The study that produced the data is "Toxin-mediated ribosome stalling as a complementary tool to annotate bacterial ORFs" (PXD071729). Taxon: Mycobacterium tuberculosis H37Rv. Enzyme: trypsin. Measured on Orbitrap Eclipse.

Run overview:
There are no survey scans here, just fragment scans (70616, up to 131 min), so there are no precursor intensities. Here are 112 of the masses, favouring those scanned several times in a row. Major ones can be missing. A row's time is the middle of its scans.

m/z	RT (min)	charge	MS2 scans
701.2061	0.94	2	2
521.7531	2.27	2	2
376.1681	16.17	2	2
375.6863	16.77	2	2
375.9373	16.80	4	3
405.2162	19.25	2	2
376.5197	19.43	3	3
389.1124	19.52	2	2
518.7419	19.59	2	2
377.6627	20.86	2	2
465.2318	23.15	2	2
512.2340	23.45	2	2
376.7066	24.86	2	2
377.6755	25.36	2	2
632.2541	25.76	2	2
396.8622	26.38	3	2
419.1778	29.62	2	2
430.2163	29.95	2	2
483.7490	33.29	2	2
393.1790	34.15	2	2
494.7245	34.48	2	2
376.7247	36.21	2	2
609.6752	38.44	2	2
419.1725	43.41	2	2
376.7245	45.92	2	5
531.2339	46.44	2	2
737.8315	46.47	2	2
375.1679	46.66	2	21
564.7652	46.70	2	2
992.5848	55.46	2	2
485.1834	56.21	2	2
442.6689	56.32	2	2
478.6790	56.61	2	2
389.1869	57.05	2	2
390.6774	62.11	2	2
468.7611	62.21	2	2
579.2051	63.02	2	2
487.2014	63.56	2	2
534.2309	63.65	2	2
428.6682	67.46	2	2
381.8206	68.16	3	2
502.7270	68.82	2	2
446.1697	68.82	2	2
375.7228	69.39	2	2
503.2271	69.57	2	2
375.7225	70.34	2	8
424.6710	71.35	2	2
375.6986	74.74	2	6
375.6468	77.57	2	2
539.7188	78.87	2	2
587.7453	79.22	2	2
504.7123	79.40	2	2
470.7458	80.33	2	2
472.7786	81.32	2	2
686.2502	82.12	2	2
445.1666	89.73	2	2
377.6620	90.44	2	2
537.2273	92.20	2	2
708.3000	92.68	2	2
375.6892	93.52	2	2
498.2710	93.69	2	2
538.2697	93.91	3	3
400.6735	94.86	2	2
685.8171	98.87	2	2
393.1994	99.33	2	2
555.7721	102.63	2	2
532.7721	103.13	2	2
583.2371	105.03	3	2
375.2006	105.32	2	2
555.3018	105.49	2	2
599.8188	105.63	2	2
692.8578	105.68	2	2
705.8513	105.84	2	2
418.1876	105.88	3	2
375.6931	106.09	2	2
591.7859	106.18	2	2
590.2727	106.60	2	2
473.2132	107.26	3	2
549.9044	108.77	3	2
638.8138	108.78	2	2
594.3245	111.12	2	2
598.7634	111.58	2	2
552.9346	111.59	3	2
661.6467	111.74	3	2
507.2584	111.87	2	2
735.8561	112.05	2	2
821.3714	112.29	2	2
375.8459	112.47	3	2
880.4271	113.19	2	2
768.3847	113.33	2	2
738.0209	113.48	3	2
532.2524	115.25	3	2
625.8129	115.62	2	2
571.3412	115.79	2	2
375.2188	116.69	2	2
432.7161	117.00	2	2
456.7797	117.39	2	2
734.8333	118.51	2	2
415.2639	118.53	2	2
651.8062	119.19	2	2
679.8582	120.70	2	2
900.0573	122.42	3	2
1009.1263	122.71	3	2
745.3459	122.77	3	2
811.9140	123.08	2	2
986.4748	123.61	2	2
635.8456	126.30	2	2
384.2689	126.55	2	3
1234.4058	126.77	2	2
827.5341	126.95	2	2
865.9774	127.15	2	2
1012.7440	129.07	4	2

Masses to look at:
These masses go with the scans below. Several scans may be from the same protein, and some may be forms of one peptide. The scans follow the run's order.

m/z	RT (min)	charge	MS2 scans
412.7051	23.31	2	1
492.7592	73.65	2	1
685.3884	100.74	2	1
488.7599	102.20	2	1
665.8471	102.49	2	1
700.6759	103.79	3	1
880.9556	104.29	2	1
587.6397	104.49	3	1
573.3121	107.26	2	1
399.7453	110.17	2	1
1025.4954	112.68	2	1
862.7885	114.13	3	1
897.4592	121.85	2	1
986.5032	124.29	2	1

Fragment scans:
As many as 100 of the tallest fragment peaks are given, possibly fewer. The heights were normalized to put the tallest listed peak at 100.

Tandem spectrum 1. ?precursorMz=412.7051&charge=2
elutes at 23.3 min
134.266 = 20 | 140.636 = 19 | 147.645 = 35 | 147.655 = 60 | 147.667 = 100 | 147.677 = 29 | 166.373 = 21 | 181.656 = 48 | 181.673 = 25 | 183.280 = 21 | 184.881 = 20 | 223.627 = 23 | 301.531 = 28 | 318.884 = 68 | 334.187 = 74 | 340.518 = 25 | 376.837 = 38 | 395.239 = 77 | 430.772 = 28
Best candidate: none found

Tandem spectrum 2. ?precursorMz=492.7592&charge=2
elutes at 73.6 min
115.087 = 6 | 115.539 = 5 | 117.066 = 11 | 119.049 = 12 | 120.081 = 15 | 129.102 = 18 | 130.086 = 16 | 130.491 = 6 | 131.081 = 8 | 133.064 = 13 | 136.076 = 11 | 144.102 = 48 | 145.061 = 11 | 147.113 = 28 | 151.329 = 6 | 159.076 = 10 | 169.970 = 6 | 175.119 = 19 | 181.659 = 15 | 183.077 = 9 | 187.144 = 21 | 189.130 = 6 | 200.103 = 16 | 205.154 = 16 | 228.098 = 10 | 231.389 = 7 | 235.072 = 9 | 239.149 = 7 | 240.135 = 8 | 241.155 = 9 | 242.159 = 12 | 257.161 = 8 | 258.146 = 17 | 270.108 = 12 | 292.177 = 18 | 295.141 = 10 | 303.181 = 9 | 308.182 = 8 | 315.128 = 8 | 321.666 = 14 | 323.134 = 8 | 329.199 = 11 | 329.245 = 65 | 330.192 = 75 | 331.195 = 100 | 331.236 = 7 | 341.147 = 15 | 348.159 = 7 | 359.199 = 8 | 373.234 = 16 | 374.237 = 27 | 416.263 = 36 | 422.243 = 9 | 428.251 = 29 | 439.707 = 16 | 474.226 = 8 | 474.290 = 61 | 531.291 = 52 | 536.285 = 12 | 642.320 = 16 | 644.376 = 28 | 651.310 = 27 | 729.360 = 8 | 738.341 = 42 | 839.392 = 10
Best candidate: [-17.0265]-QASALDIQR
Certainty: high
Source protein: Pup--protein ligase (pafA, P9WNU7)
Peak annotations: y1 (175.119), y2 (303.181), y3 (416.263), y4 (531.291), y5 (644.376), b2 (183.077), b3 (270.108), b4 (341.147), b4-H2O (323.134)
Probable second peptide in the scan: SGTSDNFQK/2 at m/z 492.23, with b2 (145.061), y1 (147.113), y3 (422.243), y4 (536.285), y5 (651.310), y6 (738.341), y7 (839.392)

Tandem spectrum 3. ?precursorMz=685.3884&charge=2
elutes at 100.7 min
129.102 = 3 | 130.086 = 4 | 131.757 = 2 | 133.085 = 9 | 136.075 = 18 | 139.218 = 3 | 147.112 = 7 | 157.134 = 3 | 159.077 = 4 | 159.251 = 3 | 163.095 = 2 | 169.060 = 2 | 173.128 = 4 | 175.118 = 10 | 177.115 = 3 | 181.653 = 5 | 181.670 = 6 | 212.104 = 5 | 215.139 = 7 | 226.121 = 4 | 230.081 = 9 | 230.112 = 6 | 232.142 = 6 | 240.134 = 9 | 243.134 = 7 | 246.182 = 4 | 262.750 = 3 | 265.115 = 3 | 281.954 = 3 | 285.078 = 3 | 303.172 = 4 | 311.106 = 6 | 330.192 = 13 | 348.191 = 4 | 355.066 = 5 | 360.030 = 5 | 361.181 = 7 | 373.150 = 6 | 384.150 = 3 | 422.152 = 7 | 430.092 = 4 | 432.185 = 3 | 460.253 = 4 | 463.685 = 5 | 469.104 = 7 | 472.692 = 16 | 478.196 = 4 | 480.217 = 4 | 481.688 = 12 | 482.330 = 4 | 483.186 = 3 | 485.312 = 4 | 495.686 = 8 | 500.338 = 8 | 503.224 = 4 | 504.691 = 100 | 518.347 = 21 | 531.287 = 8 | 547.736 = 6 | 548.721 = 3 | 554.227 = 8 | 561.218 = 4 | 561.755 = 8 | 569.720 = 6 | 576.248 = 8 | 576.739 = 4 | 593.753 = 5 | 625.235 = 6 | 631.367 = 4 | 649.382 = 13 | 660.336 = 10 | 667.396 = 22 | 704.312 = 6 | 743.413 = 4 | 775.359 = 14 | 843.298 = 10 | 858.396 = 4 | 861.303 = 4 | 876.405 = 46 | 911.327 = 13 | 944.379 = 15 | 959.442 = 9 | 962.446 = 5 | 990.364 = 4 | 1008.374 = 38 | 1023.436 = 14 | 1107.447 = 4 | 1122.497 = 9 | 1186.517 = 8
Best candidate: unidentified

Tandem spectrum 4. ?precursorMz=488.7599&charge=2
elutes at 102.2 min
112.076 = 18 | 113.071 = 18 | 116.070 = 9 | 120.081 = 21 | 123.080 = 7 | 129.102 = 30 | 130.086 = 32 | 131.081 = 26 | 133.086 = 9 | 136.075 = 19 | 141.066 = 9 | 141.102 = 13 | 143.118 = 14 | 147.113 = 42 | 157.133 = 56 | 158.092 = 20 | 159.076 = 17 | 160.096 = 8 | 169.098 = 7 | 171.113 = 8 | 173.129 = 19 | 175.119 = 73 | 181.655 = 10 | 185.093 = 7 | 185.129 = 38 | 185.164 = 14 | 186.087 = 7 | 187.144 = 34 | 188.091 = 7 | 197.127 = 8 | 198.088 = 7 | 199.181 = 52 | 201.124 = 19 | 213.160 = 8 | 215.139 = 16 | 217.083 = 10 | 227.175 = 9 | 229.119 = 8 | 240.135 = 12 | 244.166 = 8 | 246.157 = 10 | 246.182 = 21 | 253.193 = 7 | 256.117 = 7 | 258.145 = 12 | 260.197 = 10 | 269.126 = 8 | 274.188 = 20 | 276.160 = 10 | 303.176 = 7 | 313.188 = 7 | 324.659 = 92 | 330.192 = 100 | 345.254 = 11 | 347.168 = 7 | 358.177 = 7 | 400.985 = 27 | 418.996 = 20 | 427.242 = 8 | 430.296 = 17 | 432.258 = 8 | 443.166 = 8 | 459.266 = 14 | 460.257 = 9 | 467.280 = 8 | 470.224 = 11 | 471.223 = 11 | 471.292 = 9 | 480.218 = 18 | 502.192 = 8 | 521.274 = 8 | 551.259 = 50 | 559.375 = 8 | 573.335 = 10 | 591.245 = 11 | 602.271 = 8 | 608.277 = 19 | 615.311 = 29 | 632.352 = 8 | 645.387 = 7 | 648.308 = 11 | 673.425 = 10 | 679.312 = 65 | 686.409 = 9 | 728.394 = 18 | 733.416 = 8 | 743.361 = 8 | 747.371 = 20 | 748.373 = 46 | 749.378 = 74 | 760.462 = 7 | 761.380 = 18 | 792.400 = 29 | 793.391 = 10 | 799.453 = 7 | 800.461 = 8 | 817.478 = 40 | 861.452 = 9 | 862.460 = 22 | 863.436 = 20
Best candidate: LAIAQAM[+15.9949]DK
Certainty: high
Source protein: Phosphoribosylformylglycinamidine cyclo-ligase (purM, I6Y4V6)
Peak annotations: y1 (147.113), y4 (480.218), y5 (608.277), y6 (679.312), y7 (792.400), y8 (863.436), b2 (185.129), y1-H2O (129.102), y1-NH3 (130.086), y5-NH3 (591.245), y6-CH4SO (615.311), a2 (157.133)

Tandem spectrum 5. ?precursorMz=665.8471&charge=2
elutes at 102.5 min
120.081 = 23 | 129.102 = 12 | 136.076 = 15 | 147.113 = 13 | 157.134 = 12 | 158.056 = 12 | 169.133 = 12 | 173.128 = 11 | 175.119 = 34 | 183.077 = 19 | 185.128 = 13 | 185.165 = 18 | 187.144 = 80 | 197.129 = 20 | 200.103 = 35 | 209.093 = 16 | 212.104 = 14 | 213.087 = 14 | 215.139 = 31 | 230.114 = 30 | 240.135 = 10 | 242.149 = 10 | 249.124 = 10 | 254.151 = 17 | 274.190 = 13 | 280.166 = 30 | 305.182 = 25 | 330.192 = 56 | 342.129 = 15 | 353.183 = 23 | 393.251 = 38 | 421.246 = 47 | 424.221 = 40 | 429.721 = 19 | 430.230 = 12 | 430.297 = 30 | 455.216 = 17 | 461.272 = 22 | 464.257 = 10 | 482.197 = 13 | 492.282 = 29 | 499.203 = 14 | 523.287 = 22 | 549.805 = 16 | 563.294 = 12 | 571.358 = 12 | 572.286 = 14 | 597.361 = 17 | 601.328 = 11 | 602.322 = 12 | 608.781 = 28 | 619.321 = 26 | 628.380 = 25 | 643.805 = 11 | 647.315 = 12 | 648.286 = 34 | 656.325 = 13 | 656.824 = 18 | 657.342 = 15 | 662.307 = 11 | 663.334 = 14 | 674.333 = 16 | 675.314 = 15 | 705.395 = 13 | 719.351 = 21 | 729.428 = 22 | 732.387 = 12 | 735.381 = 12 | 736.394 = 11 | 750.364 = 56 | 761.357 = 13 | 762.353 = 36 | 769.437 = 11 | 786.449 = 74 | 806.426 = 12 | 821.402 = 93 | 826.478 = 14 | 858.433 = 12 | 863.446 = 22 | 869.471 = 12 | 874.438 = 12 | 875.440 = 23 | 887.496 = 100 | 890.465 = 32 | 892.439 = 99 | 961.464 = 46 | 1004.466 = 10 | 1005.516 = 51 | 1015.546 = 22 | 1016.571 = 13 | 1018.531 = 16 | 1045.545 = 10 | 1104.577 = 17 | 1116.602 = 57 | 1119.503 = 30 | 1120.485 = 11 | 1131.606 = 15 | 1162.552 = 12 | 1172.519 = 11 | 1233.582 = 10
Best candidate: EPVLAASSDGVGTK
Certainty: high
Source protein: Phosphoribosylformylglycinamidine cyclo-ligase (purM, I6Y4V6)
Peak annotations: y1 (147.113), y3 (305.182), y5 (461.272), y7 (663.334), y8 (750.364), y9 (821.402), y10 (892.439), y11 (1005.516), y13++ (601.328), y1-H2O (129.102), y10-H2O (874.438), b2-H2O (209.093), b4-H2O (421.246), b5-H2O (492.282), prec-NH3++ (657.342), int(AAS-H2O) (212.104), int(AAS) (230.114)
Probable second peptide in the scan: TITQTGTGPTVVR/2 at m/z 665.87, with y1 (175.119), b2 (215.139), y2 (274.190), y5 (571.358), y6 (628.380), y7 (729.428), y8 (786.449), y9 (887.496), y11 (1116.602)

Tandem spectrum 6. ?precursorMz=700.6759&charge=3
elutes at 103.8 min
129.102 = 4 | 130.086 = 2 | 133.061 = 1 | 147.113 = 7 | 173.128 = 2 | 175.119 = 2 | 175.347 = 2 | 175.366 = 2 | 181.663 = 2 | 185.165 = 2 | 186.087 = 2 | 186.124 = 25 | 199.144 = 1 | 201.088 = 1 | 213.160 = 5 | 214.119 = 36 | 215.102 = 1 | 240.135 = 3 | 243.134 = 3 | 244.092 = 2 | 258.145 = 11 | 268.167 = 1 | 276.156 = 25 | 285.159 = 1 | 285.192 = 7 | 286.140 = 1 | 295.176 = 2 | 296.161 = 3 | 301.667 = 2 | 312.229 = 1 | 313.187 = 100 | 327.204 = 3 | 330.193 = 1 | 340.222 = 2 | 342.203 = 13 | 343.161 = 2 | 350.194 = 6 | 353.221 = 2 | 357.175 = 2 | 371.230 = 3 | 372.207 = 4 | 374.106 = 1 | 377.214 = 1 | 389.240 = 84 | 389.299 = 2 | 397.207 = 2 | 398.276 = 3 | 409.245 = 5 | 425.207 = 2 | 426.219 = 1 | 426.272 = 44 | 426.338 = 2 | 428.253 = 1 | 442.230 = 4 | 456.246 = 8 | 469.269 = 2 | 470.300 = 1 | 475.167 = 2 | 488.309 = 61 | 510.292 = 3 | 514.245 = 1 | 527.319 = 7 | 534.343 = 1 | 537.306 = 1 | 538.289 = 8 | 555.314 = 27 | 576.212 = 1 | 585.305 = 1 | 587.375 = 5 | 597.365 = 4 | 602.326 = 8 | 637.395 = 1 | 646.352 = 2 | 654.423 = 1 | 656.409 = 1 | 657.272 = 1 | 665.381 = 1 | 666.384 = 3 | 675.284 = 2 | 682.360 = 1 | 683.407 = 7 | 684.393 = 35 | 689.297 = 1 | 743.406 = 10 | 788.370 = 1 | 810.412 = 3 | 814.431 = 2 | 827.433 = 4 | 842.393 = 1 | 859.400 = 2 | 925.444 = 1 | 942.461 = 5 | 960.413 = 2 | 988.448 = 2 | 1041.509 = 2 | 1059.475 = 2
Best candidate: VTTDEEIAEAVDQPPQTTR
Certainty: fairly high
Source protein: Pup--protein ligase (pafA, P9WNU7)
Peak annotations: y1 (175.119), y3 (377.214), y5 (602.326), y5++ (301.667), y6++ (350.194), y7 (827.433), y8 (942.461), b6 (675.284), b7 (788.370), b8 (859.400), b9 (988.448), b10 (1059.475), y5-NH3 (585.305), y6-NH3 (682.360), y7-NH3 (810.412), y8-NH3 (925.444), b6-H2O (657.272), a2 (173.128)

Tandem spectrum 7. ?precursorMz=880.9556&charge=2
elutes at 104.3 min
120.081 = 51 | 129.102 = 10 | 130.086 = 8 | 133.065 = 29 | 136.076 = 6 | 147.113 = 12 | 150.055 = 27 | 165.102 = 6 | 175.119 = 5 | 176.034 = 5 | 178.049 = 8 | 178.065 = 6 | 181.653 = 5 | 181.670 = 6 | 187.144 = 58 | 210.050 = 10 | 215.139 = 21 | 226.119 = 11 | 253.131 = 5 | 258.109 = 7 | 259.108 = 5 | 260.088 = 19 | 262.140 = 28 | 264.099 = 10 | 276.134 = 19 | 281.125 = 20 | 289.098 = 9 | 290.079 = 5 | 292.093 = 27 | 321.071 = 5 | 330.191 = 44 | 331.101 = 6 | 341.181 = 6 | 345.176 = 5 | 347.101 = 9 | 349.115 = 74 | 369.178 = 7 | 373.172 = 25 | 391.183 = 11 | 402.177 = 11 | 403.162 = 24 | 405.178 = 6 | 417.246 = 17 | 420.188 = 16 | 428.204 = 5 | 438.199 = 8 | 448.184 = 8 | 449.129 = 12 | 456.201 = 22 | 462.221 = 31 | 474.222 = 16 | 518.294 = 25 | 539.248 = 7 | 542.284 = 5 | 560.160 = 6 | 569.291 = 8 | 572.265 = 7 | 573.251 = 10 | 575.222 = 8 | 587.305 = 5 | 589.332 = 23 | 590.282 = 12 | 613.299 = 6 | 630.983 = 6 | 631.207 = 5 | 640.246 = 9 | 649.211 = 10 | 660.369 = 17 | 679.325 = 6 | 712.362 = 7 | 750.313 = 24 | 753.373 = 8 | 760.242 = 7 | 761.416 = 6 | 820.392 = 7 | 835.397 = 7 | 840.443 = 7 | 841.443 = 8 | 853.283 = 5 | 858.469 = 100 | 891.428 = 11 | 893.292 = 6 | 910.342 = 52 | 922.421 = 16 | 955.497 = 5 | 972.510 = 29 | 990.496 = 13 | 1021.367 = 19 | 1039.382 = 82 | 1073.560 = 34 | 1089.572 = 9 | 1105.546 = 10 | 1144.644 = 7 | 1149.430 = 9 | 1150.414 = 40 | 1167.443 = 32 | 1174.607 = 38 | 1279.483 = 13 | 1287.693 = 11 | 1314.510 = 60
Best candidate: TLSGDLTTNPTAATGNVK
Certainty: high
Source protein: Lipoarabinomannan carrier protein LprG (lprG, P9WK45)
Peak annotations: y1 (147.113), y4 (417.246), y5 (518.294), y6 (589.332), y7 (660.369), y8 (761.416), y9 (858.469), y10 (972.510), y11 (1073.560), y12 (1174.607), y13 (1287.693), b2 (215.139), b5 (474.222), b6 (587.305), y1-H2O (129.102), y1-NH3 (130.086), y9-NH3 (841.443), b4-H2O (341.181), b6-H2O (569.291), a2 (187.144), int(SGD) (260.088), int(TAAT) (345.176), int(LSGD) (373.172)

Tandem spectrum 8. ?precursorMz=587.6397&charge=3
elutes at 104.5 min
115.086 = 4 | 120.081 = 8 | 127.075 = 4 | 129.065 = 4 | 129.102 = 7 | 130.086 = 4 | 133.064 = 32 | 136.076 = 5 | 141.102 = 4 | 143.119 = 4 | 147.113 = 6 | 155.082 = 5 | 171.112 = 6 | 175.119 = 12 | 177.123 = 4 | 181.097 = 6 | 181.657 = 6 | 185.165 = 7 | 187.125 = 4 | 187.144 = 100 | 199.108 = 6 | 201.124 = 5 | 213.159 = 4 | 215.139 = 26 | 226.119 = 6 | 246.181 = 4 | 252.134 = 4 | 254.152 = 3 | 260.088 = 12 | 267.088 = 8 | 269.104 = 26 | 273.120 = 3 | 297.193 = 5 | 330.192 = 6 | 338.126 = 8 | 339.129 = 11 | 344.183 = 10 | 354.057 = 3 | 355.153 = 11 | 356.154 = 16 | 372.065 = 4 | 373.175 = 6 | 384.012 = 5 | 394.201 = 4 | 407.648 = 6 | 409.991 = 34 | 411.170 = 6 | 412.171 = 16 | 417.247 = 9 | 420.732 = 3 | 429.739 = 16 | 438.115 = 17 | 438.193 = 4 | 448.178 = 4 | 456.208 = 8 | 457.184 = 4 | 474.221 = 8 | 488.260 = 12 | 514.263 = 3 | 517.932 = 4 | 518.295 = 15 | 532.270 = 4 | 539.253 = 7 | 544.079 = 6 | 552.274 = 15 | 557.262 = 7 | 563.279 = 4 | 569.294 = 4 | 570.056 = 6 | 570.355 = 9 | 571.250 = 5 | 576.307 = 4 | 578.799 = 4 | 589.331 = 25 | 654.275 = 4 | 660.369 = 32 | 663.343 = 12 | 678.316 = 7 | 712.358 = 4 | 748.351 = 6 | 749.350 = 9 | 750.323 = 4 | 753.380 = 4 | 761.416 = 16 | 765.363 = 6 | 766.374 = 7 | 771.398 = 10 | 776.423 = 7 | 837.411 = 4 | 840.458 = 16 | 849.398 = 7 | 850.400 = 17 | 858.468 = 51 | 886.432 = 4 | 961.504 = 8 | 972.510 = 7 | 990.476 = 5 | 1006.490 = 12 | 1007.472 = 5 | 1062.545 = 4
The same neutral mass as scan 7, at another charge and at about the same time. Shared peaks include that scan's y1, y4, y5, y6, y7, y8, y9 and y10.
Best candidate: TLSGDLTTNPTAATGNVK
Certainty: high
Source protein: Lipoarabinomannan carrier protein LprG (lprG, P9WK45)
Peak annotations: y1 (147.113), y2 (246.181), y4 (417.247), y5 (518.295), y6 (589.331), y7 (660.369), y8 (761.416), y9 (858.468), y9++ (429.739), y10 (972.510), b2 (215.139), b5 (474.221), y1-H2O (129.102), y1-NH3 (130.086), y9-H2O (840.458), y9-H2O++ (420.732), y12-H2O++ (578.799), b5-H2O (456.208), b6-H2O (569.294), a2 (187.144), int(SGD) (260.088), int(TGN) (273.120), int(LSGD) (373.175)

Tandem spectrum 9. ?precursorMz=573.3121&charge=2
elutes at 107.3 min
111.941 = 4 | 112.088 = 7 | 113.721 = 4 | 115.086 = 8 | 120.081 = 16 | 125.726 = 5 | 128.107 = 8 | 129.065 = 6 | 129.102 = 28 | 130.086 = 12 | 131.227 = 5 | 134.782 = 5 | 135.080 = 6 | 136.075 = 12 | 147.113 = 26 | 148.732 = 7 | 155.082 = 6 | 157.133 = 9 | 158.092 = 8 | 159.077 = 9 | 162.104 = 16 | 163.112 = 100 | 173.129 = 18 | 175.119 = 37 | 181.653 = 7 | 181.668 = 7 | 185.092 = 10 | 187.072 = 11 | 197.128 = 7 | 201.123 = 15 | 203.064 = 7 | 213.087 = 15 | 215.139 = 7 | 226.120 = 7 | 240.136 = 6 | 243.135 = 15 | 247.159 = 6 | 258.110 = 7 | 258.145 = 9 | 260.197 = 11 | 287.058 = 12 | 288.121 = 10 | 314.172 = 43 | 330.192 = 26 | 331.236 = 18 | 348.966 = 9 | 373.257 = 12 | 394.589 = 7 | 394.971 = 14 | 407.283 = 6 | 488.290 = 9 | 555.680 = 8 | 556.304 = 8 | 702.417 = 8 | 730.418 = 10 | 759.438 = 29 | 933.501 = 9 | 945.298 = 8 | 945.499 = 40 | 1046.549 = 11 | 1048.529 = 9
Best candidate: VTGEGTIDVVR
Certainty: high
Source protein: Toxin ParE1 (parE1, P9WHG7)
Peak annotations: y1 (175.119), y3 (373.257), y4 (488.290), y6 (702.417), y7 (759.438), y9 (945.499), y10 (1046.549), b2 (201.123), b3 (258.145), y1-NH3 (158.092), b3-H2O (240.136), a2 (173.129), int(TGE) (288.121), int(DVV) (314.172), imm(R-NH3) (112.088)

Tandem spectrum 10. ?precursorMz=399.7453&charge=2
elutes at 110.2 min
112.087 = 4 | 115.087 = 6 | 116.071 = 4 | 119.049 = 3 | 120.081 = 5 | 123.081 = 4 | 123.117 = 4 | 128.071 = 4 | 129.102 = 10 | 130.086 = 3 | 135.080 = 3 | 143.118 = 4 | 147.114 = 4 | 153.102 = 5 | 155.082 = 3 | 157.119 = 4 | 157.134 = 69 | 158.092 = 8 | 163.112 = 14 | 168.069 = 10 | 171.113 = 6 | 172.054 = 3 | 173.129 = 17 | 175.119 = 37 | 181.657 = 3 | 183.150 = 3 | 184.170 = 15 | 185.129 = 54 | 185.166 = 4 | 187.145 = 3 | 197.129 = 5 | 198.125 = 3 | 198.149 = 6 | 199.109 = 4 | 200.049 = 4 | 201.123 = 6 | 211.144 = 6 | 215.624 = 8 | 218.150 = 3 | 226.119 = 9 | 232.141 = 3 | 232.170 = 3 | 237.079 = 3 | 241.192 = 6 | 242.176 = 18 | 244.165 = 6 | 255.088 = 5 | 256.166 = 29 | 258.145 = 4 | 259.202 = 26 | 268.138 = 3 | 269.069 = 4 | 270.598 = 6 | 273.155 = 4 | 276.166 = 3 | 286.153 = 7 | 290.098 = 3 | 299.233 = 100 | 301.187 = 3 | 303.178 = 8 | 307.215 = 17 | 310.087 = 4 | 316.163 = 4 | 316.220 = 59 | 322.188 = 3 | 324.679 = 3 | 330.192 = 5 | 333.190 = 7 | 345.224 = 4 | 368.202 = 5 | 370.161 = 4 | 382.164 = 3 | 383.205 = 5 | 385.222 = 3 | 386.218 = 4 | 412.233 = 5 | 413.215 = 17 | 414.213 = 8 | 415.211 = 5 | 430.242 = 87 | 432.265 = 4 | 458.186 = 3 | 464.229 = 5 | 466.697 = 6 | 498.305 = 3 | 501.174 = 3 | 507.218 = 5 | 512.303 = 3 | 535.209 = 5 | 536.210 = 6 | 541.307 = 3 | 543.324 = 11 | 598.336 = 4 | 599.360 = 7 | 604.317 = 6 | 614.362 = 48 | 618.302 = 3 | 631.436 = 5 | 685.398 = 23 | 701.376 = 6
Best candidate: LAAIPTGR
Certainty: high
Source protein: Peptidase M20 dimerisation domain-containing protein (Rv2522c, I6X4J0)
Peak annotations: y1 (175.119), y2 (232.141), y3 (333.190), y4 (430.242), y4++ (215.624), y5 (543.324), y6 (614.362), y7 (685.398), b2 (185.129), b3 (256.166), y1-NH3 (158.092), y3-NH3 (316.163), y4-H2O (412.233), y4-NH3 (413.215), a2 (157.134), int(PT-CO) (171.113), int(IP-CO) (183.150), int(PT) (199.109), int(IP) (211.144), imm(R-NH3) (112.087)

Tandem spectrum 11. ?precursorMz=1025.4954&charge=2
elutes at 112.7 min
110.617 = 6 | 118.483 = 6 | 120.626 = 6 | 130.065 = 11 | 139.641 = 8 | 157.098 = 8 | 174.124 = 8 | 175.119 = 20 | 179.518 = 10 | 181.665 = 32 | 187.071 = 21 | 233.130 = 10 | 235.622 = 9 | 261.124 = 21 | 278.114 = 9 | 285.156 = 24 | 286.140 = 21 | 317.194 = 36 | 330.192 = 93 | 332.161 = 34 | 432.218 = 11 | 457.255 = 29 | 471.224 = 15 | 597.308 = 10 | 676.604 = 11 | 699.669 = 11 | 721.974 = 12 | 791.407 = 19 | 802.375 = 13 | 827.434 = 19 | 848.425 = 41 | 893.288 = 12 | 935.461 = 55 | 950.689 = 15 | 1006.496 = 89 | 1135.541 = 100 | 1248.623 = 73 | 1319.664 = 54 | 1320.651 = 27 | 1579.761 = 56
Best candidate: GEVGQPYAIEASGPVYDAAR
Certainty: high
Source protein: Peptidase M20 dimerisation domain-containing protein (Rv2522c, I6X4J0)
Peak annotations: y1 (175.119), y3 (317.194), y4 (432.218), y7 (791.407), y8 (848.425), y9 (935.461), y10 (1006.496), y11 (1135.541), y12 (1248.623), y13 (1319.664), y15 (1579.761), b2 (187.071), b3 (286.140), b5 (471.224), b8 (802.375), int(VG) (157.098), int(PY-CO) (233.130), int(PY) (261.124), int(VGQ) (285.156), int(PYA) (332.161)

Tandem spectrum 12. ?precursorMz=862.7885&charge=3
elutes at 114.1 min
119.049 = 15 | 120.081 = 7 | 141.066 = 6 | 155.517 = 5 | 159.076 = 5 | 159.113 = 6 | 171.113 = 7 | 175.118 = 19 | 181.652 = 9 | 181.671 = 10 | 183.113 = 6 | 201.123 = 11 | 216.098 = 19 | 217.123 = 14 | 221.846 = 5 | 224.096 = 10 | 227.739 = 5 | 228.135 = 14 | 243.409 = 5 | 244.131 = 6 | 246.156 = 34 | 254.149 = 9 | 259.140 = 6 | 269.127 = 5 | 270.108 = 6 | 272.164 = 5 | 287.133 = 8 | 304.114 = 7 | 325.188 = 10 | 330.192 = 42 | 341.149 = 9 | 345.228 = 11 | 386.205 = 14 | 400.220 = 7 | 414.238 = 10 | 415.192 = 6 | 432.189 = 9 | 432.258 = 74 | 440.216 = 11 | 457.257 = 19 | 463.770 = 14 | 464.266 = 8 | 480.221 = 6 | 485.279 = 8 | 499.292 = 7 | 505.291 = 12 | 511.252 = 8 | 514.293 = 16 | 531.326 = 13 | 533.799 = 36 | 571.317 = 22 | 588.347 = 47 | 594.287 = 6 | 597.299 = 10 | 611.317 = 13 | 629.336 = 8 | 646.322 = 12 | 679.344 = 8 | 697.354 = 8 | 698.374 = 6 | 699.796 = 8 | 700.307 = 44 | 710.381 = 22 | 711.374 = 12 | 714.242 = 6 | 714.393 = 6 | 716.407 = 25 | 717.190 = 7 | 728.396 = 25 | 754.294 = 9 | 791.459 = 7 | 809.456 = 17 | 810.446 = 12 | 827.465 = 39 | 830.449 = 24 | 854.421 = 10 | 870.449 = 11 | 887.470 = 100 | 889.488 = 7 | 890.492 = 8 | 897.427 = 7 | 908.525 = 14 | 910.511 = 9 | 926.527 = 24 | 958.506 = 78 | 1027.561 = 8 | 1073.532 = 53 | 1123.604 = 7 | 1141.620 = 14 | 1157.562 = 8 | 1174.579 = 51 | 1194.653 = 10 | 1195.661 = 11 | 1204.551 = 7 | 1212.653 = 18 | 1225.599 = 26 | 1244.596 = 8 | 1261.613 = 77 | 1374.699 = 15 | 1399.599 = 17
Best candidate: IGTANATVVVTGGALSTDAGNQGVSVAR
Certainty: high
Source protein: Copper transporter MctB (mctB, P9WJ83)
Peak annotations: y1 (175.118), y2 (246.156), y3 (345.228), y4 (432.258), y5 (531.326), y6 (588.347), y7 (716.407), y8 (830.449), y9 (887.470), y10 (958.506), y11 (1073.532), y12 (1174.579), y13 (1261.613), y14 (1374.699), b2 (171.113), b3 (272.164), b8 (728.396), b9 (827.465), b10 (926.527), b13 (1141.620), b14 (1212.653), y5-NH3 (514.293), y6-NH3 (571.317), y9-NH3 (870.449), y12-NH3 (1157.562), y13-NH3 (1244.596), y14-NH3++ (679.344), b3-H2O (254.149), b4-H2O (325.188), b5-NH3 (440.216), b6-NH3 (511.252), b7-H2O (611.317), b8-H2O (710.381), b8-NH3 (711.374), b9-H2O (809.456), b9-NH3 (810.446), b10-H2O (908.525), b13-H2O (1123.604), b14-H2O (1194.653), int(GT-H2O) (141.066), int(GT) (159.076), int(TV-H2O) (183.113), int(TV) (201.123), int(TGG) (216.098), int(GVS) (244.131), int(TAN-H2O) (269.127), int(TAN) (287.133), int(STD) (304.114), int(NATV) (386.205), b14-H2O iso1 (1195.661)

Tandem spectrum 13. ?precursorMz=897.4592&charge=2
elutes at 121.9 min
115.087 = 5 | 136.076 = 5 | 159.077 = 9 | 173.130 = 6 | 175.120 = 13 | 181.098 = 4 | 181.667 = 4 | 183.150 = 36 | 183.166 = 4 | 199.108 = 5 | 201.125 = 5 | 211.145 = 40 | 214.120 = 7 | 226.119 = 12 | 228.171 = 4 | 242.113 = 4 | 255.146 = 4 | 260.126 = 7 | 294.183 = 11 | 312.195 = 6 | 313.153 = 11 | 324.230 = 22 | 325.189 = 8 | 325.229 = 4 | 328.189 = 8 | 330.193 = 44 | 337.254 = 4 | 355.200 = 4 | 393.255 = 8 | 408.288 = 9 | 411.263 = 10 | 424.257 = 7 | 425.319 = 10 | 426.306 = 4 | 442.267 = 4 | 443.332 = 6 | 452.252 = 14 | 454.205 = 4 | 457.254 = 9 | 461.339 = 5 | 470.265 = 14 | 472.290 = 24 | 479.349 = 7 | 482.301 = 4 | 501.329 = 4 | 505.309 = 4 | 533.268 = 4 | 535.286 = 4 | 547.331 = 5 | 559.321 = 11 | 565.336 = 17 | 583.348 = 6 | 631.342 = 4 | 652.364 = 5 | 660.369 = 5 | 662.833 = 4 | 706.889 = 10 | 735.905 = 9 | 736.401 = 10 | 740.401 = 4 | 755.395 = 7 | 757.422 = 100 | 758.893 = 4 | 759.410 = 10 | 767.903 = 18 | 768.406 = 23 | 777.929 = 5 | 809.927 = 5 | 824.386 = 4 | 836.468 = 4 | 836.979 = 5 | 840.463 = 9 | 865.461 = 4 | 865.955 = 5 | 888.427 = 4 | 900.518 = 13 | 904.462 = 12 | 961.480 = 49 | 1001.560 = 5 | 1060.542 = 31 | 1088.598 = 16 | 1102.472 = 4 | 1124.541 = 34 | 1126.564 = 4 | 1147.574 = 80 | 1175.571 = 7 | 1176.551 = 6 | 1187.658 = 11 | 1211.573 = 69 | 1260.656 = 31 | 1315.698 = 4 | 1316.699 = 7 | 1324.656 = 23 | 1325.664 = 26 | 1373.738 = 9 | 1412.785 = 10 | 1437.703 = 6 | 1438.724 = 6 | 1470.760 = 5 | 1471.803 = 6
Best candidate: TGTPLLSYGM[+15.9949]PTSPTVR
Certainty: high
Source protein: Putative fatty-acid--CoA ligase FadD21 (fadD21, P9WQ49)
Peak annotations: y1 (175.120), y4 (472.290), y5 (559.321), y6 (660.369), y7 (757.422), y8 (904.462), y9 (961.480), y10 (1124.541), y11 (1211.573), y12 (1324.656), y12++ (662.833), y14++ (767.903), b2 (159.077), b3 (260.126), b5 (470.265), b6 (583.348), y7-NH3 (740.401), y8-CH4SO (840.463), y10-CH4SO (1060.542), y11-CH4SO (1147.574), y12-CH4SO (1260.656), y13-CH4SO (1373.738), y14-CH4SO++ (735.905), y14-H2O++ (758.893), b3-H2O (242.113), b5-H2O (452.252), b6-H2O (565.336), b7-H2O (652.364), a5 (442.267), prec-CH4SO++ (865.461), int(TPL-H2O) (294.183), int(TPL) (312.195), int(PLL) (324.230), int(PLLS) (411.263), int(PLLSYG) (631.342), imm(Y) (136.076), y14-CH4SO++ iso1 (736.401), y14++ iso1 (768.406), prec-CH4SO++ iso1 (865.955), y12 iso1 (1325.664)

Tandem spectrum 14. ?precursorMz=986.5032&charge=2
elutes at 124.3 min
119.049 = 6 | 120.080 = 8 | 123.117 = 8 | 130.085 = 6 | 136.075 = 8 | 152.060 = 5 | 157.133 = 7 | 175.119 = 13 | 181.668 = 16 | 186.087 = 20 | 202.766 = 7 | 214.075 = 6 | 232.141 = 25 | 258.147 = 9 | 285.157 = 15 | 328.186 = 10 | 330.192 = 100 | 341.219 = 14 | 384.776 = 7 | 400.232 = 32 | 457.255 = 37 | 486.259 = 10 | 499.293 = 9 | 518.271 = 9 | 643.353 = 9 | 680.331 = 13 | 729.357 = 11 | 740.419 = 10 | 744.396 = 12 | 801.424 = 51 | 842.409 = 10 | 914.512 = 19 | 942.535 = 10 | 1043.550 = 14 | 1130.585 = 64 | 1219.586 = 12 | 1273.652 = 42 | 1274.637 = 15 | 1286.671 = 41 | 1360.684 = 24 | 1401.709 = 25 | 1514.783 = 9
Best candidate: AESGLLDGVSEIGTGSVPQR
Certainty: high
Source protein: Peptidase M20 dimerisation domain-containing protein (Rv2522c, I6X4J0)
Peak annotations: y1 (175.119), y3 (400.232), y4 (499.293), y6 (643.353), y7 (744.396), y8 (801.424), y9 (914.512), y10 (1043.550), y11 (1130.585), y13 (1286.671), y14 (1401.709), y15 (1514.783), int(SGL) (258.147)

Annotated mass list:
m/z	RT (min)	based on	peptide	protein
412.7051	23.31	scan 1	unknown	-
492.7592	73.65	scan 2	[-17.0265]-QASALDIQR	pafA
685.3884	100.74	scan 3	unknown	-
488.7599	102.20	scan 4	LAIAQAM[+15.9949]DK	purM
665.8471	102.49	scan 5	EPVLAASSDGVGTK	purM
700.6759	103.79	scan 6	VTTDEEIAEAVDQPPQTTR	pafA
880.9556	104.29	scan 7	TLSGDLTTNPTAATGNVK	lprG
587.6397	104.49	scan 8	TLSGDLTTNPTAATGNVK	lprG
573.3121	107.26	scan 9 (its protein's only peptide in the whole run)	VTGEGTIDVVR	parE1 (rests on one peptide)
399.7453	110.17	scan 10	LAAIPTGR	Peptidase M20 dimerisation domain-containing protein (I6X4J0)
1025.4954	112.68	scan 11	GEVGQPYAIEASGPVYDAAR	Peptidase M20 dimerisation domain-containing protein (I6X4J0)
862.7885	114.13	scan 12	IGTANATVVVTGGALSTDAGNQGVSVAR	mctB
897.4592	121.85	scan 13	TGTPLLSYGM[+15.9949]PTSPTVR	fadD21
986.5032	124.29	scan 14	AESGLLDGVSEIGTGSVPQR	Peptidase M20 dimerisation domain-containing protein (I6X4J0)

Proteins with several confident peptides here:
- Scans 2 and 6: 2 peptides of Pup--protein ligase (pafA, P9WNU7). These scans cover residues 272-280 and 379-397 of its 452 residues.
- Scans 4 and 5: 2 peptides of Phosphoribosylformylglycinamidine cyclo-ligase (purM, I6Y4V6). These scans cover residues 67-89 of its 364 residues.
- Scans 10, 11 and 14: 3 peptides of Peptidase M20 dimerisation domain-containing protein (Rv2522c, I6X4J0). These scans cover residues 281-300, 368-387 and 460-467 of its 470 residues.